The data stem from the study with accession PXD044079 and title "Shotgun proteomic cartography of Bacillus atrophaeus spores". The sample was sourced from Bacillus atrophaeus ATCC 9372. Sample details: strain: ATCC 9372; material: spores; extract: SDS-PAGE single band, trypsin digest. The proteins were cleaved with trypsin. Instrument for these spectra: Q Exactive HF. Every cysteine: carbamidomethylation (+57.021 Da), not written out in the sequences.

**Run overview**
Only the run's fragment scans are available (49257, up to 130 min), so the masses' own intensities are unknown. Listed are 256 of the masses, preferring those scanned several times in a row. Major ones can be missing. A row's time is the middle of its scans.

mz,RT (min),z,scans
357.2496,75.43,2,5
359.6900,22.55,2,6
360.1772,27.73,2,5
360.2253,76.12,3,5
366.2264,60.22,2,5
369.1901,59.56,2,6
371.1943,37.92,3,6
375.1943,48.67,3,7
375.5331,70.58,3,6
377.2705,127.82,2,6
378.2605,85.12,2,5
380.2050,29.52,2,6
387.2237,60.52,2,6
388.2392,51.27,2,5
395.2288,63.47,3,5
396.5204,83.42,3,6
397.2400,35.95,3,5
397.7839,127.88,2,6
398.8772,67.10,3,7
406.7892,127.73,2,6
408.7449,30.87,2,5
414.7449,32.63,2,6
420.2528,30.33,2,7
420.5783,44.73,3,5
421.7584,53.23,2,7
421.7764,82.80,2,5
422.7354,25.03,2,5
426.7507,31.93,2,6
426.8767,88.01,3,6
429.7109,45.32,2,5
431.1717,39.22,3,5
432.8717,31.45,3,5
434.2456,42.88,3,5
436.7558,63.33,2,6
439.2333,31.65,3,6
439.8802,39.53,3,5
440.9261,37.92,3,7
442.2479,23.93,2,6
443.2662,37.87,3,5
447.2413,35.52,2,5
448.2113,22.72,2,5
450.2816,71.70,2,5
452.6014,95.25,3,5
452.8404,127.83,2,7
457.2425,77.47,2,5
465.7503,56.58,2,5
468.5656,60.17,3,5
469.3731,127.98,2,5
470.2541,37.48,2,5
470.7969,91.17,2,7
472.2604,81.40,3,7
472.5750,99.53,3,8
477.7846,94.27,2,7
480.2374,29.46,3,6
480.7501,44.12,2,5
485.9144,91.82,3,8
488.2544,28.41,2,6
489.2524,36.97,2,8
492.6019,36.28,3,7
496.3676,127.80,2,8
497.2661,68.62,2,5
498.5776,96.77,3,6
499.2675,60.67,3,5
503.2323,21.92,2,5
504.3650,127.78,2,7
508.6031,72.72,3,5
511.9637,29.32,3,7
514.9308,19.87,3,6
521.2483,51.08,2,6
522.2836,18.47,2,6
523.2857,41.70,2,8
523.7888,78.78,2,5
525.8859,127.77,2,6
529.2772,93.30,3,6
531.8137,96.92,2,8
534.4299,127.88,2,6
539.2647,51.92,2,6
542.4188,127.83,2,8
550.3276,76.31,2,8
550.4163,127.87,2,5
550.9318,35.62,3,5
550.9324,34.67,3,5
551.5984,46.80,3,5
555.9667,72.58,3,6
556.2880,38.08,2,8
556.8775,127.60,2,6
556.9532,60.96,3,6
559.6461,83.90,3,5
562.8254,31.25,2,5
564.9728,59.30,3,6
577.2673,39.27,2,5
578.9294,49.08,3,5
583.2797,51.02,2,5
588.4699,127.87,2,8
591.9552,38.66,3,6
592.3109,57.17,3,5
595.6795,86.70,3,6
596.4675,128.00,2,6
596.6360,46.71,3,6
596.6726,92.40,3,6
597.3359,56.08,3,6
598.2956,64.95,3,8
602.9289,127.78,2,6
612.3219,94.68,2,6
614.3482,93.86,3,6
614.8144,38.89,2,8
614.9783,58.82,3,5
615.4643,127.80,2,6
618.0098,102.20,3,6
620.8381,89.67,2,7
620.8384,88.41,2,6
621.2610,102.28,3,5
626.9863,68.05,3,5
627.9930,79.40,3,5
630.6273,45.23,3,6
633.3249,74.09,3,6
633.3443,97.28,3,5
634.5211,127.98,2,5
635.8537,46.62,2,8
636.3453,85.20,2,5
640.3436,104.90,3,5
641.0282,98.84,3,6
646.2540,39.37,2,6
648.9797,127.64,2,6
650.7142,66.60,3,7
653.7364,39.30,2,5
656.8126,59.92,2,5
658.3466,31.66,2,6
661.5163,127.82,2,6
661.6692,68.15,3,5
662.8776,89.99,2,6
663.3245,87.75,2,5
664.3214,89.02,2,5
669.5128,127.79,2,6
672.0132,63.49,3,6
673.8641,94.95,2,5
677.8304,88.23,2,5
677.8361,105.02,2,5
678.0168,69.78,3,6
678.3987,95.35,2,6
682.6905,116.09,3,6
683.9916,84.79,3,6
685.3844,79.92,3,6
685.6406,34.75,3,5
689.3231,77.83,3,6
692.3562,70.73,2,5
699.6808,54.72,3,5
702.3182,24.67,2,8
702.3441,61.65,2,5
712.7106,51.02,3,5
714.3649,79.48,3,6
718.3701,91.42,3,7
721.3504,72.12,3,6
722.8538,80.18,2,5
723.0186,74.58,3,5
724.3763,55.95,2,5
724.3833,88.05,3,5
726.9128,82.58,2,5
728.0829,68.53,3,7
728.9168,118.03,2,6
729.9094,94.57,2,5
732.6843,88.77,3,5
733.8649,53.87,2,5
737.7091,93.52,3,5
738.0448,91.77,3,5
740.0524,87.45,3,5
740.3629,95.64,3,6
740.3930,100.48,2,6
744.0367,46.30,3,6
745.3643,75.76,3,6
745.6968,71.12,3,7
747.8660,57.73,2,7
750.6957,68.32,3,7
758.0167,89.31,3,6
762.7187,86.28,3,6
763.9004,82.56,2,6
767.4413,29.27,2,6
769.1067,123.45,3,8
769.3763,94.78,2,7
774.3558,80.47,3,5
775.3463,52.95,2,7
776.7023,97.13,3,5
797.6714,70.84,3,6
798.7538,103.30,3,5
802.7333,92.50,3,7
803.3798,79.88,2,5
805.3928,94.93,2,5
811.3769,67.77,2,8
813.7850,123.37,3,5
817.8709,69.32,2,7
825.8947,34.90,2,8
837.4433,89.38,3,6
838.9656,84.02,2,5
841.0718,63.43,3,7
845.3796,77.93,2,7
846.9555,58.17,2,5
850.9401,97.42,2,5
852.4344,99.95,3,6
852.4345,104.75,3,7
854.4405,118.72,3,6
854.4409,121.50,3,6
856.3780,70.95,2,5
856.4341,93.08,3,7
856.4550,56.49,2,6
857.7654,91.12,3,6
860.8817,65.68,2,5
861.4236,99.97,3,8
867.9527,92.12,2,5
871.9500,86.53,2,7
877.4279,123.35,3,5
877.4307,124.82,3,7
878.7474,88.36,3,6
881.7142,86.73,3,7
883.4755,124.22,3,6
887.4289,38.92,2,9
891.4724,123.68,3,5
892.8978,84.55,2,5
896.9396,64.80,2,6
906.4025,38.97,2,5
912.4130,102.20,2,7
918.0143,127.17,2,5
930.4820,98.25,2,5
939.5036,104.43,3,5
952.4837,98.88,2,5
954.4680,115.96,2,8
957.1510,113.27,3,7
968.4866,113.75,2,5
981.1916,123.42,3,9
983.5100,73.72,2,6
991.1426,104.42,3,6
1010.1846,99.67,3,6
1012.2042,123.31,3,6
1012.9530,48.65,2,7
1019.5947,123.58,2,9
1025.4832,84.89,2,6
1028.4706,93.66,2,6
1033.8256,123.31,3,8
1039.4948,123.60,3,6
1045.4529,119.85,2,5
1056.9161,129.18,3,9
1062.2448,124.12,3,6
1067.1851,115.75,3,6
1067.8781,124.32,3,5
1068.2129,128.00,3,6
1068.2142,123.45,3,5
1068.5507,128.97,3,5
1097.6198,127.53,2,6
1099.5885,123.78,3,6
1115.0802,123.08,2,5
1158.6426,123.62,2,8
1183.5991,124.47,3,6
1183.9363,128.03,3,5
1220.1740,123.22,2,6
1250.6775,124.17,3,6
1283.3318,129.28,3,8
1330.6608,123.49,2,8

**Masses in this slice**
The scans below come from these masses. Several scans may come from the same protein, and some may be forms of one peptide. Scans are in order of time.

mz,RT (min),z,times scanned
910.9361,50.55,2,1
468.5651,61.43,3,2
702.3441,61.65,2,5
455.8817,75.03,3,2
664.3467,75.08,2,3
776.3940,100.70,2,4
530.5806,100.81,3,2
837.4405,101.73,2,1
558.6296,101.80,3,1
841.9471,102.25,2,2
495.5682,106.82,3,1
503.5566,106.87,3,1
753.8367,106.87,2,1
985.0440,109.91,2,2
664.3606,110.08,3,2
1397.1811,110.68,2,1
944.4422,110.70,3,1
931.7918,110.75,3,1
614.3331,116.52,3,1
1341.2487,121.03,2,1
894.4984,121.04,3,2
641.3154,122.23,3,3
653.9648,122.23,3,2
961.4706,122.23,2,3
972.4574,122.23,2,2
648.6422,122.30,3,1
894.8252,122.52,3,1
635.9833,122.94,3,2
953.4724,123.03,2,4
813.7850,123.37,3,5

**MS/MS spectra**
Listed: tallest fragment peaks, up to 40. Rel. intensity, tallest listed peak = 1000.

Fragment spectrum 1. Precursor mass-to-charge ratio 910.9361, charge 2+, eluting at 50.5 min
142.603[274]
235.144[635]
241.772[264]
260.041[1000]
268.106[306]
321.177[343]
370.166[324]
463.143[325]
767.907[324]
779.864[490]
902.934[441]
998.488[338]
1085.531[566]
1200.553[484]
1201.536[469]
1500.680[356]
Ion assignments:
| m/z | ion |
|---|---|
| 321.177 | y_3 |
| 998.488 | y_9 |
| 1085.531 | y_10 |
| 1200.553 | y_11 |
| 779.864 | y_15++ |
| 1500.680 | b_14 |
| 235.144 | a_2 |
Leading candidate: VYSGTLDSGSYVRN[+0.9840]SSK [90%]
Protein: Elongation factor G (fusA, A0ABN3ZF15)

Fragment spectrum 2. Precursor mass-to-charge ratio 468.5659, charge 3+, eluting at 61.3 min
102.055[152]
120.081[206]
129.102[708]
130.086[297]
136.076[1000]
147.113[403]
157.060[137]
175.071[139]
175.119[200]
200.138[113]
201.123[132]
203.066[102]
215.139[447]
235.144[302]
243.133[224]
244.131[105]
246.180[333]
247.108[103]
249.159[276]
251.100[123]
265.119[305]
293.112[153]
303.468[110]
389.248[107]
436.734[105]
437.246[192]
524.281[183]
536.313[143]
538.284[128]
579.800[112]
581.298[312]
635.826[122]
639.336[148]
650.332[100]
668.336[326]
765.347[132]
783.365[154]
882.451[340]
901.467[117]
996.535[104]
Compared with scan 1, this peptide measures about 417.18 Da lighter. Moved by the same mass: that scan's y_9 to 581.298 (y_5 here), y_10 to 668.336 (y_6 here), y_11 to 783.365 (y_7 here).
Ion assignments:
| m/z | ion |
|---|---|
| 175.119 | y_1 |
| 437.246 | y_3 |
| 524.281 | y_4 |
| 581.298 | y_5 |
| 668.336 | y_6 |
| 783.365 | y_7 |
| 650.332 | y_6-H2O |
| 765.347 | y_7-H2O |
| 235.144 | a_2 |
| 136.076 | imm Y |
Leading candidate: VYSGTLDSGSYVR [99%]
Protein: Elongation factor G (fusA, A0ABN3ZF15)

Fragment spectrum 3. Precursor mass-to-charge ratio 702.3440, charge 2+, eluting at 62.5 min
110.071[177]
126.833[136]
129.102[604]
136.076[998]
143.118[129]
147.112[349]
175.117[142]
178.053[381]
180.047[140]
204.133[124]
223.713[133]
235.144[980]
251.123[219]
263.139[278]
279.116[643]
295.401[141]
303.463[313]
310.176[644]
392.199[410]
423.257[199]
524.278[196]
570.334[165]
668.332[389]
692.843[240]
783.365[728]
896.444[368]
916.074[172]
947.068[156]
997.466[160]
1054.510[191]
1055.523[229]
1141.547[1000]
The same neutral mass as scan 2, at another charge. The peaks in common include that scan's y_1, y_4, y_6 and y_7.
Ion assignments:
| m/z | ion |
|---|---|
| 175.117 | y_1 |
| 524.278 | y_4 |
| 668.332 | y_6 |
| 783.365 | y_7 |
| 896.444 | y_8 |
| 1054.510 | y_10 |
| 1141.547 | y_11 |
| 263.139 | b_2 |
| 235.144 | a_2 |
| 136.076 | imm Y |
Leading candidate: VYSGTLDSGSYVR [99%]
Protein: Elongation factor G (fusA, A0ABN3ZF15)

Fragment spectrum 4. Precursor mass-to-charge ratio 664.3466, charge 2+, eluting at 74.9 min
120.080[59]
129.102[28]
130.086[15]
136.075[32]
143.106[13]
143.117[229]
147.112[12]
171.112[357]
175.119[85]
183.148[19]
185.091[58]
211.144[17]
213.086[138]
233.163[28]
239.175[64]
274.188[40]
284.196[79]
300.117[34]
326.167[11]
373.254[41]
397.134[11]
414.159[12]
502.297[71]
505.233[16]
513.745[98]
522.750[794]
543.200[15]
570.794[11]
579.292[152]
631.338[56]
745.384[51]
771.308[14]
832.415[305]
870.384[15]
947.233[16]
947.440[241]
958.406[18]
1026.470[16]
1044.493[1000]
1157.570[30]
Ion assignments:
| m/z | ion |
|---|---|
| 175.119 | y_1 |
| 274.188 | y_2 |
| 373.254 | y_3 |
| 502.297 | y_4 |
| 631.338 | y_5 |
| 745.384 | y_6 |
| 832.415 | y_7 |
| 947.440 | y_8 |
| 1044.493 | y_9 |
| 522.750 | y_9++ |
| 1157.570 | y_10 |
| 579.292 | y_10++ |
| 171.112 | b_2 |
| 284.196 | b_3 |
| 513.745 | y_9-H2O++ |
| 143.117 | a_2 |
| 183.148 | int LP-CO |
| 185.091 | int PD-CO |
| 211.144 | int LP |
| 213.086 | int PD |
| 300.117 | int PDS |
| 326.167 | int LPD |
| 414.159 | int PDSN |
| 543.200 | int PDSNE |
Leading candidate: GILPDSNEEVVR [99%]
Protein: Elongation factor G (fusA, A0ABN3ZF15)

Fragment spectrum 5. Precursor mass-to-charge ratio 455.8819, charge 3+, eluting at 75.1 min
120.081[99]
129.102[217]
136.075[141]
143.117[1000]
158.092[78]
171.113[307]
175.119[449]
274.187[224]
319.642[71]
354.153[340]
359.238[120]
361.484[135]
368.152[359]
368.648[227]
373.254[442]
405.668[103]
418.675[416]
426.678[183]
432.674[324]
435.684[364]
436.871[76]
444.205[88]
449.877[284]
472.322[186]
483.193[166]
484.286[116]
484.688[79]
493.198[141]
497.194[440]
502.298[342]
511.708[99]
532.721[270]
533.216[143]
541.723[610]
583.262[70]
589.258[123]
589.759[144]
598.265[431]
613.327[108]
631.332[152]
Relative to scan 4, the neutral mass is about 37.95 Da heavier. Recurring here: scan 4's b_2, y_1, y_2, y_3 and y_4. Moved by the same mass, divided by the ion's charge: that scan's y_9++ to 541.723, y_10++ to 598.265.
Ion assignments:
| m/z | ion |
|---|---|
| 175.119 | y_1 |
| 274.187 | y_2 |
| 373.254 | y_3 |
| 502.298 | y_4 |
| 493.198 | y_8++ |
| 541.723 | y_9++ |
| 361.484 | y_9+++ |
| 598.265 | y_10++ |
| 436.871 | y_11+++ |
| 171.113 | b_2 |
| 158.092 | y_1-NH3 |
| 484.286 | y_4-H2O |
| 613.327 | y_5-H2O |
| 484.688 | y_8-NH3++ |
| 532.721 | y_9-H2O++ |
| 533.216 | y_9-NH3++ |
| 589.258 | y_10-H2O++ |
| 589.759 | y_10-NH3++ |
| 143.117 | a_2 |
| 449.877 | precursor-H2O+++ |
Leading candidate: GILPDSNEEVVR and a calcium ion in place of two protons (+37.947 Da), position not fixed by the fragments [90%]
Protein: Elongation factor G (fusA, A0ABN3ZF15)

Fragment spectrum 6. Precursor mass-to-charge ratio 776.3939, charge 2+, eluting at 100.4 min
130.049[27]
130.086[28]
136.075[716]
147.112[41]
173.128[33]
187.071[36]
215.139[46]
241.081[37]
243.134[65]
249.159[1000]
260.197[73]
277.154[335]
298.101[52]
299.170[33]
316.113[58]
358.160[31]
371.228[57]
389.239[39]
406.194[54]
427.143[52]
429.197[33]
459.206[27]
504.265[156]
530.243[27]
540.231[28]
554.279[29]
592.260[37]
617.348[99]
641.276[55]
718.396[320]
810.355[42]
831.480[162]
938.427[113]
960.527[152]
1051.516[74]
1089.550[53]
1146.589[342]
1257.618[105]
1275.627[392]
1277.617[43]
Ion assignments:
| m/z | ion |
|---|---|
| 147.112 | y_1 |
| 260.197 | y_2 |
| 389.239 | y_3 |
| 504.265 | y_4 |
| 617.348 | y_5 |
| 718.396 | y_6 |
| 831.480 | y_7 |
| 960.527 | y_8 |
| 1146.589 | y_10 |
| 1275.627 | y_11 |
| 277.154 | b_2 |
| 406.194 | b_3 |
| 592.260 | b_5 |
| 130.086 | y_1-NH3 |
| 371.228 | y_3-H2O |
| 1257.618 | y_11-H2O |
| 249.159 | a_2 |
| 187.071 | int EG |
| 215.139 | int IT |
| 243.134 | int LE |
| 298.101 | int EGE-H2O |
| 316.113 | int EGE |
| 358.160 | int IDE |
| 429.197 | int LEGE |
| 459.206 | int TIDE |
| 136.075 | imm Y |
Leading candidate: YLEGEEITIDELK [99%]
Protein: Elongation factor G (fusA, A0ABN3ZF15)

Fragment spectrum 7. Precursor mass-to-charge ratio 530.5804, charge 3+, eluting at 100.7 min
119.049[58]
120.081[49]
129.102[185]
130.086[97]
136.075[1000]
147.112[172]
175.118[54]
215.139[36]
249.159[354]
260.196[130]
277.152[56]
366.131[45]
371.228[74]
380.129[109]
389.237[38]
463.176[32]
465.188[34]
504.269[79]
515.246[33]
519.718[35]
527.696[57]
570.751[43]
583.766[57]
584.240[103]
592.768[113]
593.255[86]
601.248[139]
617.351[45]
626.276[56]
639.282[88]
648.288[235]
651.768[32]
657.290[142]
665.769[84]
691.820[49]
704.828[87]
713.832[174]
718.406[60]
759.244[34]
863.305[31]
Compared with scan 6, the neutral mass is about 37.95 Da heavier. Recurring here: that scan's b_2, y_1, y_2, y_3, y_4, y_5 and y_6.
Ion assignments:
| m/z | ion |
|---|---|
| 147.112 | y_1 |
| 260.196 | y_2 |
| 389.237 | y_3 |
| 504.269 | y_4 |
| 617.351 | y_5 |
| 718.406 | y_6 |
| 592.768 | y_10++ |
| 657.290 | y_11++ |
| 713.832 | y_12++ |
| 277.152 | b_2 |
| 759.244 | b_6 |
| 129.102 | y_1-H2O |
| 130.086 | y_1-NH3 |
| 371.228 | y_3-H2O |
| 583.766 | y_10-H2O++ |
| 648.288 | y_11-H2O++ |
| 704.828 | y_12-H2O++ |
| 249.159 | a_2 |
| 215.139 | int IT |
| 136.075 | imm Y |
Leading candidate: YLEGEEITIDELK, carrying a calcium ion in place of two protons (+37.947 Da) at an undetermined site [90%]
Protein: Elongation factor G (fusA, A0ABN3ZF15)

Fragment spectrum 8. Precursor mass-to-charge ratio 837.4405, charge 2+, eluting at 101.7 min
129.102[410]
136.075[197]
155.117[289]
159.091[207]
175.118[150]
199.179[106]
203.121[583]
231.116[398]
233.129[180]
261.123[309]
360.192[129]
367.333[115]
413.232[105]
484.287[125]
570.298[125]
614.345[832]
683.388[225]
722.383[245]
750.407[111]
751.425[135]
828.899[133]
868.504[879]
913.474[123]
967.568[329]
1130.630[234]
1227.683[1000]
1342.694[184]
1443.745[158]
Ion assignments:
| m/z | ion |
|---|---|
| 175.118 | y_1 |
| 570.298 | y_4 |
| 683.388 | y_5 |
| 868.504 | y_7 |
| 967.568 | y_8 |
| 484.287 | y_8++ |
| 1130.630 | y_9 |
| 1227.683 | y_10 |
| 614.345 | y_10++ |
| 1443.745 | y_12 |
| 722.383 | y_12++ |
| 231.116 | b_2 |
| 203.121 | a_2 |
| 233.129 | int PY-CO |
| 261.123 | int PY |
| 360.192 | int PYV |
| 136.075 | imm Y |
Leading candidate: VMTDPYVGKLTFFR [99%]
Protein: Elongation factor G (fusA, A0ABN3ZF15)

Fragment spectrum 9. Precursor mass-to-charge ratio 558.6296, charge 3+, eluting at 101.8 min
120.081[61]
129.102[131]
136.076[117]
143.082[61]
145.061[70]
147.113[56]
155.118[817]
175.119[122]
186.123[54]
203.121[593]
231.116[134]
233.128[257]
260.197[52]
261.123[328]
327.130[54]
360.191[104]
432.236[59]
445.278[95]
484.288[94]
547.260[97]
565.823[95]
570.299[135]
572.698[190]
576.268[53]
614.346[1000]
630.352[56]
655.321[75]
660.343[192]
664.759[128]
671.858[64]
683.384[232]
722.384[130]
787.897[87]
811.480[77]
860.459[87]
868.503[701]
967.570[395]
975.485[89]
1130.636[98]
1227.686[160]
Same neutral mass as scan 8, at another charge and at about the same time. Recurring here: that scan's y_5, y_7, y_8, y_8++, y_9, y_10, y_10++ and y_12++.
Ion assignments:
| m/z | ion |
|---|---|
| 175.119 | y_1 |
| 570.299 | y_4 |
| 683.384 | y_5 |
| 811.480 | y_6 |
| 868.503 | y_7 |
| 967.570 | y_8 |
| 484.288 | y_8++ |
| 1130.636 | y_9 |
| 565.823 | y_9++ |
| 1227.686 | y_10 |
| 614.346 | y_10++ |
| 671.858 | y_11++ |
| 722.384 | y_12++ |
| 787.897 | y_13++ |
| 231.116 | b_2 |
| 203.121 | a_2 |
| 186.123 | int GK |
| 233.128 | int PY-CO |
| 261.123 | int PY |
| 360.191 | int PYV |
| 120.081 | imm F |
| 136.076 | imm Y |
Leading candidate: VMTDPYVGKLTFFR [99%]
Protein: Elongation factor G (fusA, A0ABN3ZF15)

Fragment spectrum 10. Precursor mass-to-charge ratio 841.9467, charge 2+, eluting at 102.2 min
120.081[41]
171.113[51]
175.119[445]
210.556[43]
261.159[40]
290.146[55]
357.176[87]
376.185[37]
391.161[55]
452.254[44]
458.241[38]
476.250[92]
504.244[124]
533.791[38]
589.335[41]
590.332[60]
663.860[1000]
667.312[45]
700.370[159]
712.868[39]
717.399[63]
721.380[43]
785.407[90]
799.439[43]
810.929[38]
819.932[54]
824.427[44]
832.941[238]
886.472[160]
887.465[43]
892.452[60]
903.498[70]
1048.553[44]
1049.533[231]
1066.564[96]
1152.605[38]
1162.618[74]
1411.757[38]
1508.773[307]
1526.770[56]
Ion assignments:
| m/z | ion |
|---|---|
| 175.119 | y_1 |
| 290.146 | y_2 |
| 717.399 | y_6 |
| 903.498 | y_8 |
| 452.254 | y_8++ |
| 1066.564 | y_9 |
| 533.791 | y_9++ |
| 590.332 | y_10++ |
| 663.860 | y_11++ |
| 721.380 | y_12++ |
| 785.407 | y_14++ |
| 171.113 | b_2 |
| 357.176 | b_4 |
| 504.244 | b_5 |
| 1508.773 | b_14 |
| 700.370 | y_6-NH3 |
| 799.439 | y_7-NH3 |
| 886.472 | y_8-NH3 |
| 1048.553 | y_9-H2O |
| 1049.533 | y_9-NH3 |
| 1162.618 | y_10-NH3 |
| 712.868 | y_12-NH3++ |
| 476.250 | a_5 |
| 832.941 | precursor-H2O++ |
| 261.159 | int FL |
| 376.185 | int DFL |
| 391.161 | int GADF |
| 120.081 | imm F |
Leading candidate: IGADFLYSVGTLRDR [99%]
Protein: Elongation factor G (fusA, A0ABN3ZF15)

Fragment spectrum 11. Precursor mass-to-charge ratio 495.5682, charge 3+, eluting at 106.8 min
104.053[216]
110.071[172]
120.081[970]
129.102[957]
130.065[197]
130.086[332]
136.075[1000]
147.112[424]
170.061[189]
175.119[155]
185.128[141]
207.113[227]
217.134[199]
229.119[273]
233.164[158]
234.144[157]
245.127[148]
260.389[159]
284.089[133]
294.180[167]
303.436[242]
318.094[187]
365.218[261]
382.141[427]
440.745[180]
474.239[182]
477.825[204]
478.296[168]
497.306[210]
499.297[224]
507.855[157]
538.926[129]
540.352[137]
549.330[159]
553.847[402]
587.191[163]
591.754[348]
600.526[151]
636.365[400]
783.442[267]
Ion assignments:
| m/z | ion |
|---|---|
| 147.112 | y_1 |
| 294.180 | y_2 |
| 365.218 | y_3 |
| 478.296 | y_4 |
| 549.330 | y_5 |
| 636.365 | y_6 |
| 783.442 | y_7 |
| 440.745 | y_8++ |
| 129.102 | y_1-H2O |
| 130.086 | y_1-NH3 |
| 587.191 | b_6-H2O |
| 120.081 | imm F |
Leading candidate: ESSDDAPFSALAFK [99%]
Protein: Elongation factor G (fusA, A0ABN3ZF15)

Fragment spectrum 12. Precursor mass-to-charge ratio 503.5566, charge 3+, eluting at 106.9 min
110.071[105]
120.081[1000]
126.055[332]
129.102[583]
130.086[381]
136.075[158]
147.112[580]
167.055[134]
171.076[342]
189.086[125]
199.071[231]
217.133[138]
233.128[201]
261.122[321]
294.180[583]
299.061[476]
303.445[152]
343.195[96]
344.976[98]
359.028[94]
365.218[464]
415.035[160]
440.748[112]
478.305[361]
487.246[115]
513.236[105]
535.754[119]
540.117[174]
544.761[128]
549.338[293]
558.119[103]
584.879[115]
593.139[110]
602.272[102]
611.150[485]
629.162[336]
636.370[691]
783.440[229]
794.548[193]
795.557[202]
Compared with scan 11, the neutral mass is about 23.97 Da heavier. The peaks in common include that scan's y_1, y_2, y_3, y_4, y_5, y_6, y_7 and y_8++.
Ion assignments:
| m/z | ion |
|---|---|
| 147.112 | y_1 |
| 294.180 | y_2 |
| 365.218 | y_3 |
| 478.305 | y_4 |
| 549.338 | y_5 |
| 636.370 | y_6 |
| 783.440 | y_7 |
| 440.748 | y_8++ |
| 558.119 | b_5 |
| 629.162 | b_6 |
| 129.102 | y_1-H2O |
| 130.086 | y_1-NH3 |
| 199.071 | b_2-H2O |
| 540.117 | b_5-H2O |
| 611.150 | b_6-H2O |
| 189.086 | a_2 |
| 343.195 | int SALA |
| 120.081 | imm F |
Leading candidate: ESSDDAPFSALAFK and an aluminium ion in place of three protons (+23.958 Da), position not fixed by the fragments [90%]
Protein: Elongation factor G (fusA, A0ABN3ZF15)

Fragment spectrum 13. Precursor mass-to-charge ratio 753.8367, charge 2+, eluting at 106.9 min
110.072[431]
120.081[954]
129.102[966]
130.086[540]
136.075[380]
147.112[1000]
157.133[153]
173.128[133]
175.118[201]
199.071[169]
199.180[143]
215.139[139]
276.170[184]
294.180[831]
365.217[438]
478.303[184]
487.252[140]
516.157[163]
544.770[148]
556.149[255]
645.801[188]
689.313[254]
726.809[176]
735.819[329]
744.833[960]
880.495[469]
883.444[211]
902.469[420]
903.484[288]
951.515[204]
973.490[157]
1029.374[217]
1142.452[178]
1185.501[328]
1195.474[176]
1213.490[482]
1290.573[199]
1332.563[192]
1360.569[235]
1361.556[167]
Against scan 11, the neutral mass is about 21.98 Da heavier. Recurring here: scan 11's y_1, y_2, y_3 and y_4.
Ion assignments:
| m/z | ion |
|---|---|
| 147.112 | y_1 |
| 294.180 | y_2 |
| 365.217 | y_3 |
| 478.303 | y_4 |
| 880.495 | y_8 |
| 951.515 | y_9 |
| 1290.573 | y_12 |
| 645.801 | y_12++ |
| 689.313 | y_13++ |
| 556.149 | b_5 |
| 1029.374 | b_10 |
| 1142.452 | b_11 |
| 1213.490 | b_12 |
| 1360.569 | b_13 |
| 129.102 | y_1-H2O |
| 130.086 | y_1-NH3 |
| 276.170 | y_2-H2O |
| 199.071 | b_2-H2O |
| 1195.474 | b_12-H2O |
| 1185.501 | a_12 |
| 1332.563 | a_13 |
| 744.833 | precursor-H2O++ |
| 120.081 | imm F |
Leading candidate: ESSDDAPFSALAFK and a sodium ion in place of a proton (+21.982 Da), position not fixed by the fragments [90%]
Protein: Elongation factor G (fusA, A0ABN3ZF15)

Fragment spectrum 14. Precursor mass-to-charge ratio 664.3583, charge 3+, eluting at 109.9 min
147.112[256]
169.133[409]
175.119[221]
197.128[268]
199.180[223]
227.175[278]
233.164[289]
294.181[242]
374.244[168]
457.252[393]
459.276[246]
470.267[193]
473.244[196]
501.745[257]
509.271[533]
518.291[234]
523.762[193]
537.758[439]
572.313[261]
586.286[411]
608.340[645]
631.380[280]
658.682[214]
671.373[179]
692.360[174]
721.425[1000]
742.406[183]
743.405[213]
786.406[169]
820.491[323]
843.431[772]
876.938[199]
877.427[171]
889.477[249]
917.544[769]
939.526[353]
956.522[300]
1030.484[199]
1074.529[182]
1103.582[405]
Ion assignments: nothing assigned
Leading candidate: no reliable match

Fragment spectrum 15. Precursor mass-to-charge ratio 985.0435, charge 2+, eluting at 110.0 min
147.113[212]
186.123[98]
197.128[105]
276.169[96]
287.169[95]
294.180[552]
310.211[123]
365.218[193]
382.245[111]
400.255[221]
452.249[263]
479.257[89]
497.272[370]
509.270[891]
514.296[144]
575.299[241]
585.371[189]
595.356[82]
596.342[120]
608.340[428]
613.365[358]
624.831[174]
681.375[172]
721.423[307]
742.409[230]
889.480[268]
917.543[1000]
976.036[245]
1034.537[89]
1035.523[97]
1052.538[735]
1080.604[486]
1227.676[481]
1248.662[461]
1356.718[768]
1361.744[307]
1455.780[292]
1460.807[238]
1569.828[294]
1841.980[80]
Ion assignments:
| m/z | ion |
|---|---|
| 147.113 | y_1 |
| 294.180 | y_2 |
| 365.218 | y_3 |
| 452.249 | y_4 |
| 509.270 | y_5 |
| 608.340 | y_6 |
| 721.423 | y_7 |
| 917.543 | y_9 |
| 1080.604 | y_10 |
| 1227.676 | y_11 |
| 1356.718 | y_12 |
| 1455.780 | y_13 |
| 1569.828 | y_14 |
| 186.123 | b_2 |
| 287.169 | b_3 |
| 400.255 | b_4 |
| 514.296 | b_5 |
| 613.365 | b_6 |
| 742.409 | b_7 |
| 889.480 | b_8 |
| 1052.538 | b_9 |
| 575.299 | b_10++ |
| 1248.662 | b_11 |
| 624.831 | b_11++ |
| 1361.744 | b_12 |
| 681.375 | b_12++ |
| 1460.807 | b_13 |
| 276.169 | y_2-H2O |
| 382.245 | b_4-H2O |
| 497.272 | b_5-NH3 |
| 595.356 | b_6-H2O |
| 596.342 | b_6-NH3 |
| 1034.537 | b_9-H2O |
| 585.371 | a_6 |
| 976.036 | precursor-H2O++ |
| 197.128 | int PV |
| 310.211 | int PVL |
Leading candidate: KGTLNVEFYPVLVGSAFK [99%]
Protein: Elongation factor G (fusA, A0ABN3ZF15)

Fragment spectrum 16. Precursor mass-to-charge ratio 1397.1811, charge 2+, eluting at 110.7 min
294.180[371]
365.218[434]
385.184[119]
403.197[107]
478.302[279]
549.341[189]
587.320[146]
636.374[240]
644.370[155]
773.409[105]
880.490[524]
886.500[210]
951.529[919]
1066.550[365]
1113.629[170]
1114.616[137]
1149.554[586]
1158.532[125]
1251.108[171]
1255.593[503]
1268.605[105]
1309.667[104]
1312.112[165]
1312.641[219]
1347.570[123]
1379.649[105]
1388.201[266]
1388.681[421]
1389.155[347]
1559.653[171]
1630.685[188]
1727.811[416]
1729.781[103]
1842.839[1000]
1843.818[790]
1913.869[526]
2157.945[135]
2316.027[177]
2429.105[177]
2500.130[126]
Compared with scan 11, this peptide measures about 1308.66 Da heavier. Shared peaks include that scan's y_2, y_3, y_4, y_5 and y_6.
Ion assignments:
| m/z | ion |
|---|---|
| 294.180 | y_2 |
| 365.218 | y_3 |
| 478.302 | y_4 |
| 549.341 | y_5 |
| 636.374 | y_6 |
| 880.490 | y_8 |
| 951.529 | y_9 |
| 1066.550 | y_10 |
| 1268.605 | y_12 |
| 1149.554 | y_21++ |
| 1255.593 | y_23++ |
| 1312.112 | y_24++ |
| 1309.667 | b_12 |
| 1727.811 | b_16 |
| 1842.839 | b_17 |
| 1913.869 | b_18 |
| 2316.027 | b_22 |
| 1158.532 | b_22++ |
| 2429.105 | b_23 |
| 1388.201 | precursor-H2O++ |
| 1388.681 | precursor-NH3++ |
| 403.197 | int APFS |
| 587.320 | int PFSALA |
Leading candidate: GILPDSNEEVVRESSDDAPFSALAFK [99%]
Protein: Elongation factor G (fusA, A0ABN3ZF15)

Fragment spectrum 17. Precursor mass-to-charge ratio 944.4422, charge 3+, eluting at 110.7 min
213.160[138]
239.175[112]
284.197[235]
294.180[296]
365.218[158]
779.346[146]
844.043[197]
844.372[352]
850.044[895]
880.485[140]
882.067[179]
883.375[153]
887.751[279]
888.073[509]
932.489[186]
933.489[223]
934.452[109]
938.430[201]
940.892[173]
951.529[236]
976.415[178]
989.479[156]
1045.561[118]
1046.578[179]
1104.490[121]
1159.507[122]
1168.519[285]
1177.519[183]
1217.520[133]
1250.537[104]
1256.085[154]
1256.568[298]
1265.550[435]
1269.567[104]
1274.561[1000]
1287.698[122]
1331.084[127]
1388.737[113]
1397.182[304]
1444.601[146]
Ion assignments:
| m/z | ion |
|---|---|
| 294.180 | y_2 |
| 365.218 | y_3 |
| 880.485 | y_8 |
| 951.529 | y_9 |
| 1168.519 | y_21++ |
| 1274.561 | y_23++ |
| 850.044 | y_23+++ |
| 1331.084 | y_24++ |
| 284.197 | b_3 |
| 883.375 | b_16++ |
| 940.892 | b_17++ |
| 976.415 | b_18++ |
| 1177.519 | b_22++ |
| 1269.567 | b_24++ |
| 1159.507 | y_21-H2O++ |
| 1217.520 | y_22-NH3++ |
| 1265.550 | y_23-H2O++ |
| 938.430 | precursor-H2O+++ |
Leading candidate: GILPDSNEEVVRESSDDAPFSALAFK, carrying a potassium ion in place of a proton (+37.956 Da) at an undetermined site [40%]
Protein: Elongation factor G (fusA, A0ABN3ZF15), if the peptide is right

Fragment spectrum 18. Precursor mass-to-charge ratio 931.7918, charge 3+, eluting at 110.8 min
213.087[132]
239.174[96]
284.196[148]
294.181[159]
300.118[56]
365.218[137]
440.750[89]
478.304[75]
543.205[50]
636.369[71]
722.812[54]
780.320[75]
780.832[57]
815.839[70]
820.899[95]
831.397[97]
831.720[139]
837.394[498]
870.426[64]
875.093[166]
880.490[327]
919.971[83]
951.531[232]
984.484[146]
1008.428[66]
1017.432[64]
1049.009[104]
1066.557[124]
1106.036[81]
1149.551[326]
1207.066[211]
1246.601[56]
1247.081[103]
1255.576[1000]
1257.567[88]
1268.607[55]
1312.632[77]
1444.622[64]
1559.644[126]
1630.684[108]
Same neutral mass as scan 16, at another charge and at about the same time. Recurring here: scan 16's y_4, y_6, y_8, y_9, y_10, y_12, y_21++ and y_23++.
Ion assignments:
| m/z | ion |
|---|---|
| 294.181 | y_2 |
| 365.218 | y_3 |
| 478.304 | y_4 |
| 636.369 | y_6 |
| 880.490 | y_8 |
| 440.750 | y_8++ |
| 951.531 | y_9 |
| 1066.557 | y_10 |
| 1268.607 | y_12 |
| 820.899 | y_15++ |
| 870.426 | y_16++ |
| 919.971 | y_17++ |
| 984.484 | y_18++ |
| 1049.009 | y_19++ |
| 1106.036 | y_20++ |
| 1149.551 | y_21++ |
| 1207.066 | y_22++ |
| 1255.576 | y_23++ |
| 837.394 | y_23+++ |
| 875.093 | y_24+++ |
| 284.196 | b_3 |
| 1246.601 | y_23-H2O++ |
| 1247.081 | y_23-NH3++ |
| 213.087 | int PD |
| 300.118 | int PDS |
| 543.205 | int PDSNE |
Leading candidate: GILPDSNEEVVRESSDDAPFSALAFK [99%]
Protein: Elongation factor G (fusA, A0ABN3ZF15)

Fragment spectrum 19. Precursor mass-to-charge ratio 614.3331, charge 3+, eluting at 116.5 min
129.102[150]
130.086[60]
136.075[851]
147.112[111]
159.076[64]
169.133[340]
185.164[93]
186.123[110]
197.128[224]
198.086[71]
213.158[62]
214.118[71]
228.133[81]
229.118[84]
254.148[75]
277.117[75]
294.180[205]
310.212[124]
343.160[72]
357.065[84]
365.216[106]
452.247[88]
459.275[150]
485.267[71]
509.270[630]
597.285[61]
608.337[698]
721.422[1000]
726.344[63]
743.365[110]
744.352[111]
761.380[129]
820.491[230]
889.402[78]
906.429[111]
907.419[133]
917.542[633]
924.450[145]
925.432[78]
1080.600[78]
Compared with scan 15, this peptide measures about 128.09 Da lighter. Recurring here: that scan's y_2, y_3, y_4, y_5, y_6, y_7, y_9 and y_10. Moved by the same mass: scan 15's b_3 to 159.076 (b_2 here), b_6 to 485.267 (b_5 here), b_8 to 761.380 (b_7 here), b_9 to 924.450 (b_8 here).
Ion assignments:
| m/z | ion |
|---|---|
| 147.112 | y_1 |
| 294.180 | y_2 |
| 365.216 | y_3 |
| 452.247 | y_4 |
| 509.270 | y_5 |
| 608.337 | y_6 |
| 721.422 | y_7 |
| 820.491 | y_8 |
| 917.542 | y_9 |
| 459.275 | y_9++ |
| 1080.600 | y_10 |
| 159.076 | b_2 |
| 485.267 | b_5 |
| 761.380 | b_7 |
| 924.450 | b_8 |
| 129.102 | y_1-H2O |
| 130.086 | y_1-NH3 |
| 254.148 | b_3-H2O |
| 597.285 | b_6-NH3 |
| 743.365 | b_7-H2O |
| 744.352 | b_7-NH3 |
| 906.429 | b_8-H2O |
| 907.419 | b_8-NH3 |
| 169.133 | int PV-CO |
| 185.164 | int VL-CO |
| 186.123 | int NV-CO |
| 197.128 | int PV |
| 213.158 | int VL |
| 214.118 | int NV |
| 228.133 | int LN |
| 229.118 | int VE |
| 277.117 | int EF |
| 310.212 | int PVL |
| 343.160 | int NVE |
| 136.075 | imm Y |
Leading candidate: GTLNVEFYPVLVGSAFK [99%]
Protein: Elongation factor G (fusA, A0ABN3ZF15)

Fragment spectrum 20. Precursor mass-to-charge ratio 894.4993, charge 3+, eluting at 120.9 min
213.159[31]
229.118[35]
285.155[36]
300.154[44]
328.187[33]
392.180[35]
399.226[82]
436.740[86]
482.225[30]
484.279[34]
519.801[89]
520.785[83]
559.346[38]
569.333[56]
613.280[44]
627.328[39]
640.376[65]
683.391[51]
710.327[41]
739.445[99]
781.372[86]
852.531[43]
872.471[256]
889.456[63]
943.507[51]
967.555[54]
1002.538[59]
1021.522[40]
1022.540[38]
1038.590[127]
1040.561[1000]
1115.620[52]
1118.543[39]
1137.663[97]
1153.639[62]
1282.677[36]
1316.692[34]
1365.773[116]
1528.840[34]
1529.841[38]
Ion assignments:
| m/z | ion |
|---|---|
| 559.346 | y_5 |
| 872.471 | y_8 |
| 436.740 | y_8++ |
| 943.507 | y_9 |
| 1040.561 | y_10 |
| 520.785 | y_10++ |
| 1153.639 | y_11 |
| 640.376 | b_6 |
| 739.445 | b_7 |
| 852.531 | b_8 |
| 967.555 | b_9 |
| 484.279 | b_9++ |
| 1038.590 | b_10 |
| 519.801 | b_10++ |
| 1137.663 | b_11 |
| 569.333 | b_11++ |
| 1365.773 | b_13 |
| 683.391 | b_13++ |
| 1528.840 | b_14 |
| 213.159 | int LV |
| 229.118 | int LD |
| 285.155 | int GVQ |
| 300.154 | int LDA |
| 328.187 | int VLD |
| 392.180 | int LDY |
| 399.226 | int VLDA |
| 482.225 | int PAPTD |
| 613.280 | int PTDVEA |
| 1529.841 | b_14 M+1 |
Leading candidate: NKGVQLVLDAVLDYLPAPTDVEAIK [99%]
Protein: Elongation factor G (fusA, A0ABN3ZF15)
Probably mixed in: HDPVGVVGQIIPWNFPLLM[+15.9949]AM[+15.9949]WK, 3+, precursor 894.13. Ions: b_9 889.456, b_10 1002.538, y_8 1021.522, b_11 1115.620

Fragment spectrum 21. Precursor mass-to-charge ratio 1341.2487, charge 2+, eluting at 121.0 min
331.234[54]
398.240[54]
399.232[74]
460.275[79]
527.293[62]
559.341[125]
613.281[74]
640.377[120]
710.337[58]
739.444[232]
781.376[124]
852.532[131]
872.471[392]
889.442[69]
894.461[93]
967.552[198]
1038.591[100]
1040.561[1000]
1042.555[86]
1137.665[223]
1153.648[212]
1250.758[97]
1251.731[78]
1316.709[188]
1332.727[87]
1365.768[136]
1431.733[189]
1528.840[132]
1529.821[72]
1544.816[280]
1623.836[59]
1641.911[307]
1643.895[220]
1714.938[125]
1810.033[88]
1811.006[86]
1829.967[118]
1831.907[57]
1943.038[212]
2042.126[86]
Same neutral mass as scan 20, at another charge and at about the same time. Recurring here: that scan's b_10, b_11, b_13, b_14, y_5, y_8, y_10 and y_11.
Ion assignments:
| m/z | ion |
|---|---|
| 331.234 | y_3 |
| 460.275 | y_4 |
| 559.341 | y_5 |
| 872.471 | y_8 |
| 1040.561 | y_10 |
| 1153.648 | y_11 |
| 1316.709 | y_12 |
| 1431.733 | y_13 |
| 1544.816 | y_14 |
| 1643.895 | y_15 |
| 1714.938 | y_16 |
| 1829.967 | y_17 |
| 1943.038 | y_18 |
| 2042.126 | y_19 |
| 399.232 | b_4 |
| 527.293 | b_5 |
| 640.377 | b_6 |
| 739.444 | b_7 |
| 852.532 | b_8 |
| 967.552 | b_9 |
| 1038.591 | b_10 |
| 1137.665 | b_11 |
| 1250.758 | b_12 |
| 1365.768 | b_13 |
| 1528.840 | b_14 |
| 1641.911 | b_15 |
| 1810.033 | b_17 |
| 1332.727 | precursor-NH3++ |
| 398.240 | int GVQL |
| 613.281 | int PTDVEA |
Leading candidate: NKGVQLVLDAVLDYLPAPTDVEAIK [99%]
Protein: Elongation factor G (fusA, A0ABN3ZF15)

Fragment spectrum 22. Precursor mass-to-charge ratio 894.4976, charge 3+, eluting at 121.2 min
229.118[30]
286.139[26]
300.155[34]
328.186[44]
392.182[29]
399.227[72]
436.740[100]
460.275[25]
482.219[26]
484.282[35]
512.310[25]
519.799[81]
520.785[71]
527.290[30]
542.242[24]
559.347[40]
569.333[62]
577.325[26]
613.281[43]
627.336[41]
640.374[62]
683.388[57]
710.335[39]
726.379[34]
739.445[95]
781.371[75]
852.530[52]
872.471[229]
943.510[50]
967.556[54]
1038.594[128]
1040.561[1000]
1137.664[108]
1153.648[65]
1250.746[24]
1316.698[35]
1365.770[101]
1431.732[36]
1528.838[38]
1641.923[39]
Same precursor as scan 20 and at about the same time. Shared peaks include that scan's b_14, y_5, y_8, y_8++, y_9, y_10, y_10++ and y_11.
Ion assignments:
| m/z | ion |
|---|---|
| 460.275 | y_4 |
| 559.347 | y_5 |
| 872.471 | y_8 |
| 436.740 | y_8++ |
| 943.510 | y_9 |
| 1040.561 | y_10 |
| 520.785 | y_10++ |
| 1153.648 | y_11 |
| 577.325 | y_11++ |
| 1316.698 | y_12 |
| 1431.732 | y_13 |
| 527.290 | b_5 |
| 640.374 | b_6 |
| 739.445 | b_7 |
| 852.530 | b_8 |
| 967.556 | b_9 |
| 484.282 | b_9++ |
| 1038.594 | b_10 |
| 519.799 | b_10++ |
| 1137.664 | b_11 |
| 569.333 | b_11++ |
| 1250.746 | b_12 |
| 1365.770 | b_13 |
| 683.388 | b_13++ |
| 1528.838 | b_14 |
| 1641.923 | b_15 |
| 229.118 | int LD |
| 286.139 | int DAV |
| 300.155 | int LDA |
| 328.186 | int VLD |
| 392.182 | int LDY |
| 399.227 | int VLDA |
| 542.242 | int PTDVE |
| 613.281 | int PTDVEA |
Leading candidate: NKGVQLVLDAVLDYLPAPTDVEAIK [99%]
Protein: Elongation factor G (fusA, A0ABN3ZF15)

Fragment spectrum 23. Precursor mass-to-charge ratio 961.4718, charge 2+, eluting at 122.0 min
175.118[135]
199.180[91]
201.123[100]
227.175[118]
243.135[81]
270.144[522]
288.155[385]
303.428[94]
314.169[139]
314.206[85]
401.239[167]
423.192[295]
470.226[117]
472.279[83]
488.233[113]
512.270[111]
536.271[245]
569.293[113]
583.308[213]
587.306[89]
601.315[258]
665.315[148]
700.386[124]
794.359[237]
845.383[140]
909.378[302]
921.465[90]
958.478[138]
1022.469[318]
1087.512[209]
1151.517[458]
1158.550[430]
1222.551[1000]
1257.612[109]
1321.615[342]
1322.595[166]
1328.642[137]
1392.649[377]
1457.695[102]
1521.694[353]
Ion assignments:
| m/z | ion |
|---|---|
| 423.192 | y_3 |
| 536.271 | y_4 |
| 665.315 | y_5 |
| 794.359 | y_6 |
| 909.378 | y_7 |
| 1022.469 | y_8 |
| 1151.517 | y_9 |
| 1222.551 | y_10 |
| 1321.615 | y_11 |
| 1392.649 | y_12 |
| 1521.694 | y_13 |
| 288.155 | b_3 |
| 401.239 | b_4 |
| 601.315 | b_6 |
| 700.386 | b_7 |
| 1257.612 | b_12 |
| 845.383 | y_7-CH4SO |
| 1087.512 | y_9-CH4SO |
| 1158.550 | y_10-CH4SO |
| 1457.695 | y_13-CH4SO |
| 270.144 | b_3-H2O |
| 512.270 | b_5-H2O |
| 583.308 | b_6-H2O |
| 199.180 | int LI-CO |
| 201.123 | int SL |
| 227.175 | int LI |
| 243.135 | int IE |
| 314.169 | int IEA |
| 314.206 | int SLI |
Leading candidate: SSLIEAVAELDEELM[+15.9949]EK [99%]
Protein: Elongation factor G (fusA, A0ABN3ZF15)

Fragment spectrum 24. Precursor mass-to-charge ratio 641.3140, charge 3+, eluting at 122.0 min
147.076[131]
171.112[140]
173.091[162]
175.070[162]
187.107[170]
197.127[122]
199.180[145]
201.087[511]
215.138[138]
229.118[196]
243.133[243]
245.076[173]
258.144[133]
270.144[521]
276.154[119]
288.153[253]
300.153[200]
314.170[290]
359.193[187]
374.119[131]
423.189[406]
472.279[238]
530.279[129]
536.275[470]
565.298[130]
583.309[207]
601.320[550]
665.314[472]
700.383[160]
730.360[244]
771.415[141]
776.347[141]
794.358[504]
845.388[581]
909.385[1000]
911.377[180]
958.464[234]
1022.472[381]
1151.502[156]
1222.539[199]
The same neutral mass as scan 23, at another charge and at about the same time. Shared peaks include that scan's y_3, y_4, y_5, y_6, y_7, y_8, y_9 and y_10.
Ion assignments:
| m/z | ion |
|---|---|
| 276.154 | y_2 |
| 423.189 | y_3 |
| 536.275 | y_4 |
| 665.314 | y_5 |
| 794.358 | y_6 |
| 909.385 | y_7 |
| 1022.472 | y_8 |
| 1151.502 | y_9 |
| 1222.539 | y_10 |
| 175.070 | b_2 |
| 288.153 | b_3 |
| 530.279 | b_5 |
| 601.320 | b_6 |
| 700.383 | b_7 |
| 771.415 | b_8 |
| 258.144 | y_2-H2O |
| 359.193 | y_3-CH4SO |
| 730.360 | y_6-CH4SO |
| 776.347 | y_6-H2O |
| 845.388 | y_7-CH4SO |
| 958.464 | y_8-CH4SO |
| 270.144 | b_3-H2O |
| 583.309 | b_6-H2O |
| 147.076 | a_2 |
| 171.112 | int AV |
| 173.091 | int EA-CO |
| 201.087 | int EA |
| 215.138 | int IE-CO |
| 229.118 | int LD |
| 243.133 | int IE |
| 245.076 | int DE |
| 300.153 | int EAV |
| 314.170 | int IEA |
| 374.119 | int DEE |
Leading candidate: SSLIEAVAELDEELM[+15.9949]EK [99%]
Protein: Elongation factor G (fusA, A0ABN3ZF15)

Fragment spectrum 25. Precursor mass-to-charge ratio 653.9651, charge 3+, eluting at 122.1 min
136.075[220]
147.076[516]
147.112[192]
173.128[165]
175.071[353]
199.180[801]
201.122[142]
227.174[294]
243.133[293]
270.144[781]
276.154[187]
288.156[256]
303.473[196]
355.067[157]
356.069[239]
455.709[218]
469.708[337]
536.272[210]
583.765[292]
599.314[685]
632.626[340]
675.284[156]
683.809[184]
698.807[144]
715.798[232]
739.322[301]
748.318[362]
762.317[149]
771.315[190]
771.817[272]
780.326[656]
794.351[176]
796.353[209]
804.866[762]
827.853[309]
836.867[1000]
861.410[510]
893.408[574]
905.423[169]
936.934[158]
Relative to scan 23, this peptide measures about 37.94 Da heavier. Recurring here: scan 23's b_3, y_4 and y_6.
Ion assignments:
| m/z | ion |
|---|---|
| 147.112 | y_1 |
| 276.154 | y_2 |
| 536.272 | y_4 |
| 794.351 | y_6 |
| 715.798 | y_12++ |
| 780.326 | y_13++ |
| 836.867 | y_14++ |
| 893.408 | y_15++ |
| 936.934 | y_16++ |
| 175.071 | b_2 |
| 288.156 | b_3 |
| 683.809 | y_12-CH4SO++ |
| 771.315 | y_13-H2O++ |
| 771.817 | y_13-NH3++ |
| 804.866 | y_14-CH4SO++ |
| 827.853 | y_14-H2O++ |
| 861.410 | y_15-CH4SO++ |
| 270.144 | b_3-H2O |
| 147.076 | a_2 |
| 632.626 | precursor-CH4SO+++ |
| 173.128 | int SL-CO |
| 199.180 | int LI-CO |
| 201.122 | int SL |
| 227.174 | int LI |
| 243.133 | int IE |
Leading candidate: SSLIEAVAELDEELM[+15.9949]EK + a calcium ion in place of two protons (+37.947 Da) (site open) [90%]
Protein: Elongation factor G (fusA, A0ABN3ZF15)

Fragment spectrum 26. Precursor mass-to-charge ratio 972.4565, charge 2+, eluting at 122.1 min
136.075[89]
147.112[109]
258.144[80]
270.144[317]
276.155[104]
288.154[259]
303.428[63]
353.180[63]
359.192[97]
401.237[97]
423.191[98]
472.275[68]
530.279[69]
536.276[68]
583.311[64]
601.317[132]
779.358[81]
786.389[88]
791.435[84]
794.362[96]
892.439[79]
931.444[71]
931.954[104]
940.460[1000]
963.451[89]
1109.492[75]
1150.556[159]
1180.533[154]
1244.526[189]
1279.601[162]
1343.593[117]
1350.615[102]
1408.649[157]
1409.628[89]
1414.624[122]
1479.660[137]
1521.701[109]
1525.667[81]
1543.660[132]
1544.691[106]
Relative to scan 23, this peptide measures about 21.97 Da heavier. Recurring here: that scan's b_3, b_4, b_6, y_3, y_4 and y_6. Moved by the same mass: scan 23's b_12 to 1279.601, y_10 to 1244.526, y_11 to 1343.593, y_12 to 1414.624, y_13 to 1543.660.
Ion assignments:
| m/z | ion |
|---|---|
| 147.112 | y_1 |
| 276.155 | y_2 |
| 423.191 | y_3 |
| 536.276 | y_4 |
| 794.362 | y_6 |
| 1244.526 | y_10 |
| 1343.593 | y_11 |
| 1414.624 | y_12 |
| 1543.660 | y_13 |
| 288.154 | b_3 |
| 401.237 | b_4 |
| 530.279 | b_5 |
| 601.317 | b_6 |
| 1150.556 | b_11 |
| 1279.601 | b_12 |
| 1408.649 | b_13 |
| 1521.701 | b_14 |
| 258.144 | y_2-H2O |
| 359.192 | y_3-CH4SO |
| 472.275 | y_4-CH4SO |
| 1109.492 | y_9-CH4SO |
| 1180.533 | y_10-CH4SO |
| 1525.667 | y_13-H2O |
| 270.144 | b_3-H2O |
| 583.311 | b_6-H2O |
| 940.460 | precursor-CH4SO++ |
| 963.451 | precursor-H2O++ |
Leading candidate: SSLIEAVAELDEELM[+15.9949]EK + a sodium ion in place of a proton (+21.982 Da) (site open) [90%]
Protein: Elongation factor G (fusA, A0ABN3ZF15)

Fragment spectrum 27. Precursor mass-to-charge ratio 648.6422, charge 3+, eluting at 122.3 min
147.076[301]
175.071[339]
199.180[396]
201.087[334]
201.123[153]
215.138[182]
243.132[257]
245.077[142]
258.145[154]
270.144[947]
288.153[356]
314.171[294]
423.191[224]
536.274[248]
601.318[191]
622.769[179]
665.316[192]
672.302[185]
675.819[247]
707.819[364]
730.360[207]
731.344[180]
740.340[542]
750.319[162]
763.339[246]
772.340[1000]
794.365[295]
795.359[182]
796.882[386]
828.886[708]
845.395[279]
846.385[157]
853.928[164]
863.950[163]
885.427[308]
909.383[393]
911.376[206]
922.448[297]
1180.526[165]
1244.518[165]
The same neutral mass as scan 26, in a different charge state and at about the same time. A modification may sit on another residue here, which would move the fragments between the two sites. Recurring here: that scan's b_3, b_6, y_3, y_4, y_6 and y_10.
Ion assignments:
| m/z | ion |
|---|---|
| 423.191 | y_3 |
| 536.274 | y_4 |
| 665.316 | y_5 |
| 794.365 | y_6 |
| 909.383 | y_7 |
| 1244.518 | y_10 |
| 622.769 | y_10++ |
| 672.302 | y_11++ |
| 707.819 | y_12++ |
| 772.340 | y_13++ |
| 828.886 | y_14++ |
| 885.427 | y_15++ |
| 175.071 | b_2 |
| 288.153 | b_3 |
| 601.318 | b_6 |
| 922.448 | b_9 |
| 258.145 | y_2-H2O |
| 730.360 | y_6-CH4SO |
| 1180.526 | y_10-CH4SO |
| 675.819 | y_12-CH4SO++ |
| 740.340 | y_13-CH4SO++ |
| 763.339 | y_13-H2O++ |
| 796.882 | y_14-CH4SO++ |
| 270.144 | b_3-H2O |
| 147.076 | a_2 |
| 201.087 | int EA |
| 201.123 | int SL |
| 215.138 | int IE-CO |
| 243.132 | int IE |
| 245.077 | int DE |
| 314.171 | int IEA |
Leading candidate: SSLIEAVAELDEELM[+15.9949]EK with a sodium ion in place of a proton (+21.982 Da) (unlocalised) [90%]
Protein: Elongation factor G (fusA, A0ABN3ZF15)

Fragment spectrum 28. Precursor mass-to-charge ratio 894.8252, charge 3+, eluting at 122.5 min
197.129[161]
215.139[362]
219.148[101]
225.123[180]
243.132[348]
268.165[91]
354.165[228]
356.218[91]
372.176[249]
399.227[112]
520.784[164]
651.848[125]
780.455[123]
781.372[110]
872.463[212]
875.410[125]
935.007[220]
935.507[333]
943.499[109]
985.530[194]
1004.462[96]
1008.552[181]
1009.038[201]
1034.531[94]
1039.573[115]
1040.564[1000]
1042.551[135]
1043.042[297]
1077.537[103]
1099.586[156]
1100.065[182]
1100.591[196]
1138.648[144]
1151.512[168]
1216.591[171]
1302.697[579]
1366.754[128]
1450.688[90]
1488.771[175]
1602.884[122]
Ion assignments:
| m/z | ion |
|---|---|
| 872.463 | y_8 |
| 943.499 | y_9 |
| 1040.564 | y_10 |
| 520.784 | y_10++ |
| 1039.573 | b_10 |
| 1138.648 | b_11 |
| 1366.754 | b_13 |
Leading candidate: N[+0.9840]KGVQLVLDAVLDYLPAPTDVEAIK [45%]; or NKGVQ[+0.9840]LVLDAVLDYLPAPTDVEAIK [40%]; or ELELLDTPGILWPKFEDELVGLR [10%]
Protein: Elongation factor G (fusA, A0ABN3ZF15)

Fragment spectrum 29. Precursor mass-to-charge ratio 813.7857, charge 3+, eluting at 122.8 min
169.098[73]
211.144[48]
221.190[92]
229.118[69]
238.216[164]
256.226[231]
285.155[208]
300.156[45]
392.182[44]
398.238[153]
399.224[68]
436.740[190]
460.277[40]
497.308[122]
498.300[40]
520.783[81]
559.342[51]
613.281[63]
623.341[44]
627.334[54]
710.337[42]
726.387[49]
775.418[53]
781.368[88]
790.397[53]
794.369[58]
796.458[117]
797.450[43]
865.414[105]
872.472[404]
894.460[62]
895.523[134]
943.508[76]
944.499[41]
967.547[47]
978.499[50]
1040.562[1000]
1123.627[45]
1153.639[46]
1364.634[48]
Relative to scan 22, this peptide measures about 242.14 Da lighter. Shared peaks include that scan's y_4, y_5, y_8, y_8++, y_9, y_10, y_10++ and y_11. Moved by the same mass: scan 22's b_5 to 285.155 (b_3 here), b_6 to 398.238 (b_4 here), b_7 to 497.308 (b_5 here), b_10 to 796.458 (b_8 here), b_11 to 895.523 (b_9 here).
Ion assignments:
| m/z | ion |
|---|---|
| 460.277 | y_4 |
| 559.342 | y_5 |
| 775.418 | y_7 |
| 872.472 | y_8 |
| 436.740 | y_8++ |
| 943.508 | y_9 |
| 1040.562 | y_10 |
| 520.783 | y_10++ |
| 1153.639 | y_11 |
| 285.155 | b_3 |
| 398.238 | b_4 |
| 497.308 | b_5 |
| 796.458 | b_8 |
| 895.523 | b_9 |
| 1123.627 | b_11 |
| 169.098 | int PA |
| 211.144 | int LP |
| 229.118 | int LD |
| 300.156 | int LDA |
| 392.182 | int LDY |
| 399.224 | int VLDA |
| 613.281 | int PTDVEA |
Leading candidate: GVQLVLDAVLDYLPAPTDVEAIK [99%]
Protein: Elongation factor G (fusA, A0ABN3ZF15)

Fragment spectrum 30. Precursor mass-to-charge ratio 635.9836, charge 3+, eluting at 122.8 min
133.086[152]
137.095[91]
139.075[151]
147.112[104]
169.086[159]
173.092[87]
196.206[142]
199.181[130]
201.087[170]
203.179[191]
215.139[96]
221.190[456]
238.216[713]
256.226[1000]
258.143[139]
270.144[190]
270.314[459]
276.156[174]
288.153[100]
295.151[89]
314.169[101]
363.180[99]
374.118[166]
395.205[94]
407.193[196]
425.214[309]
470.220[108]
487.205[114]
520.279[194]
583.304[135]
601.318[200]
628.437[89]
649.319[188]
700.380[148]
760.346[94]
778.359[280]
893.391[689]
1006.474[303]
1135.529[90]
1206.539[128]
Against scan 24, the neutral mass is about 15.99 Da lighter. The peaks in common include that scan's b_3, b_6, b_7 and y_2. Shifted by that mass: that scan's y_3 to 407.193, y_4 to 520.279, y_5 to 649.319, y_6 to 778.359, y_7 to 893.391.
Ion assignments:
| m/z | ion |
|---|---|
| 147.112 | y_1 |
| 276.156 | y_2 |
| 407.193 | y_3 |
| 520.279 | y_4 |
| 649.319 | y_5 |
| 778.359 | y_6 |
| 893.391 | y_7 |
| 1006.474 | y_8 |
| 1135.529 | y_9 |
| 1206.539 | y_10 |
| 288.153 | b_3 |
| 601.318 | b_6 |
| 700.380 | b_7 |
| 258.143 | y_2-H2O |
| 760.346 | y_6-H2O |
| 270.144 | b_3-H2O |
| 583.304 | b_6-H2O |
| 314.169 | int IEA |
| 374.118 | int DEE |
| 487.205 | int ELDE |
Leading candidate: SSLIEAVAELDEELMEK [99%]
Protein: Elongation factor G (fusA, A0ABN3ZF15)

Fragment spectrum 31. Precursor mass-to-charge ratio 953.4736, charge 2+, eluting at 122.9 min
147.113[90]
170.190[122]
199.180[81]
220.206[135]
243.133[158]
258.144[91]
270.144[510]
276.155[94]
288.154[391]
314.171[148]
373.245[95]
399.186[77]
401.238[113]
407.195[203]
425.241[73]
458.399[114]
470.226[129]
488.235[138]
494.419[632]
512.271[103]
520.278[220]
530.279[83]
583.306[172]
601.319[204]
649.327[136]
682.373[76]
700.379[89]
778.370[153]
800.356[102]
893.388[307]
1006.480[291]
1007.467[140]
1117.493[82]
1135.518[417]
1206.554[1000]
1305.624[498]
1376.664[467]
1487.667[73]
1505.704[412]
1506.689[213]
Same neutral mass as scan 30, in a different charge state and at about the same time. Shared peaks include scan 30's y_3, y_4, y_5, y_6, y_7, y_8, y_9 and y_10.
Ion assignments:
| m/z | ion |
|---|---|
| 147.113 | y_1 |
| 276.155 | y_2 |
| 407.195 | y_3 |
| 520.278 | y_4 |
| 649.327 | y_5 |
| 778.370 | y_6 |
| 893.388 | y_7 |
| 1006.480 | y_8 |
| 1135.518 | y_9 |
| 1206.554 | y_10 |
| 1305.624 | y_11 |
| 1376.664 | y_12 |
| 1505.704 | y_13 |
| 288.154 | b_3 |
| 401.238 | b_4 |
| 530.279 | b_5 |
| 601.319 | b_6 |
| 700.379 | b_7 |
| 258.144 | y_2-H2O |
| 1117.493 | y_9-H2O |
| 270.144 | b_3-H2O |
| 512.271 | b_5-H2O |
| 583.306 | b_6-H2O |
| 682.373 | b_7-H2O |
| 373.245 | a_4 |
| 243.133 | int IE |
| 314.171 | int IEA |
Leading candidate: SSLIEAVAELDEELMEK [99%]
Protein: Elongation factor G (fusA, A0ABN3ZF15)

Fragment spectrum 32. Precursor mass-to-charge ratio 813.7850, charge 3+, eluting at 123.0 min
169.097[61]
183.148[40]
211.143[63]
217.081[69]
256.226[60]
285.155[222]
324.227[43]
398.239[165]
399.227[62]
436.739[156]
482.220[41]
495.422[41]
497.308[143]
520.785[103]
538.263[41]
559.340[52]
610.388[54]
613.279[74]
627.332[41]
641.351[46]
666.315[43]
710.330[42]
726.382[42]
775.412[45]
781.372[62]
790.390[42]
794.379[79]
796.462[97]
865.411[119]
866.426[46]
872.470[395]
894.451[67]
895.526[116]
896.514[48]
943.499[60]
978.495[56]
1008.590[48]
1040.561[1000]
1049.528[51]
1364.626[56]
Same precursor as scan 29 and at about the same time. Recurring here: that scan's b_9, y_5, y_7, y_8, y_8++, y_9, y_10 and y_10++.
Ion assignments:
| m/z | ion |
|---|---|
| 559.340 | y_5 |
| 775.412 | y_7 |
| 872.470 | y_8 |
| 436.739 | y_8++ |
| 943.499 | y_9 |
| 1040.561 | y_10 |
| 520.785 | y_10++ |
| 285.155 | b_3 |
| 398.239 | b_4 |
| 497.308 | b_5 |
| 610.388 | b_6 |
| 796.462 | b_8 |
| 895.526 | b_9 |
| 1008.590 | b_10 |
| 169.097 | int PA |
| 183.148 | int LP-CO |
| 211.143 | int LP |
| 217.081 | int TD |
| 482.220 | int PAPTD |
| 613.279 | int PTDVEA |
Leading candidate: GVQLVLDAVLDYLPAPTDVEAIK [99%]
Protein: Elongation factor G (fusA, A0ABN3ZF15)

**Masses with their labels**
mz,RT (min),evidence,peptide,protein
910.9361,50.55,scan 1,VYSGTLDSGSYVRN[+0.9840]SSK,fusA
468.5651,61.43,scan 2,VYSGTLDSGSYVR,fusA
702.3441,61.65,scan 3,VYSGTLDSGSYVR,fusA
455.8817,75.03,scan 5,GILPDSNEEVVR + a calcium ion in place of two protons (+37.947 Da) (site open),fusA
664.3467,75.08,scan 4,GILPDSNEEVVR,fusA
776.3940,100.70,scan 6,YLEGEEITIDELK,fusA
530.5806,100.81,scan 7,YLEGEEITIDELK with a calcium ion in place of two protons (+37.947 Da); the site is not settled,fusA
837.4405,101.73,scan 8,VMTDPYVGKLTFFR,fusA
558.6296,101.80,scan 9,VMTDPYVGKLTFFR,fusA
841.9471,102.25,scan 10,IGADFLYSVGTLRDR,fusA
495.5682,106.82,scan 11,ESSDDAPFSALAFK,fusA
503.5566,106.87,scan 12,"ESSDDAPFSALAFK and an aluminium ion in place of three protons (+23.958 Da), position not fixed by the fragments",fusA
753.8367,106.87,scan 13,ESSDDAPFSALAFK with a sodium ion in place of a proton (+21.982 Da); the site is not settled,fusA
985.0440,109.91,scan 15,KGTLNVEFYPVLVGSAFK,fusA
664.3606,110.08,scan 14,unknown,-
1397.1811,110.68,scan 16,GILPDSNEEVVRESSDDAPFSALAFK,fusA
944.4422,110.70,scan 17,"GILPDSNEEVVRESSDDAPFSALAFK and a potassium ion in place of a proton (+37.956 Da), position not fixed by the fragments (only a guess)","fusA, if the peptide is right"
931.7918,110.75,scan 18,GILPDSNEEVVRESSDDAPFSALAFK,fusA
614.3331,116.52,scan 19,GTLNVEFYPVLVGSAFK,fusA
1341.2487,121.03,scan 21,NKGVQLVLDAVLDYLPAPTDVEAIK,fusA
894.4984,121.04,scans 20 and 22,NKGVQLVLDAVLDYLPAPTDVEAIK,fusA
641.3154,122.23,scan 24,SSLIEAVAELDEELM[+15.9949]EK,fusA
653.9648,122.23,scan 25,SSLIEAVAELDEELM[+15.9949]EK with a calcium ion in place of two protons (+37.947 Da); the site is not settled,fusA
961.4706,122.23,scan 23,SSLIEAVAELDEELM[+15.9949]EK,fusA
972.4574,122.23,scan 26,"SSLIEAVAELDEELM[+15.9949]EK plus a sodium ion in place of a proton (+21.982 Da), site not determined",fusA
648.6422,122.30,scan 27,"SSLIEAVAELDEELM[+15.9949]EK plus a sodium ion in place of a proton (+21.982 Da), site not determined",fusA
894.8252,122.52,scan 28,N[+0.9840]KGVQLVLDAVLDYLPAPTDVEAIK (modification uncertain),fusA
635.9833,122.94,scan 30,SSLIEAVAELDEELMEK,fusA
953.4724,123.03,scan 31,SSLIEAVAELDEELMEK,fusA
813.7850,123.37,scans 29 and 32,GVQLVLDAVLDYLPAPTDVEAIK,fusA

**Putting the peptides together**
- Scans 1, 2, 3, 4, 5, 6, 7, 8, 9, 10, 11, 12, 13, 15, 16, 18, 19, 20, 21, 22, 23, 24, 25, 26, 27, 28, 29, 30, 31 and 32: 13 peptides of Elongation factor G (fusA, A0ABN3ZF15). These scans cover residues 140-154, 212-241 and 246-345 of its 692 residues. Scan 17 may belong here too.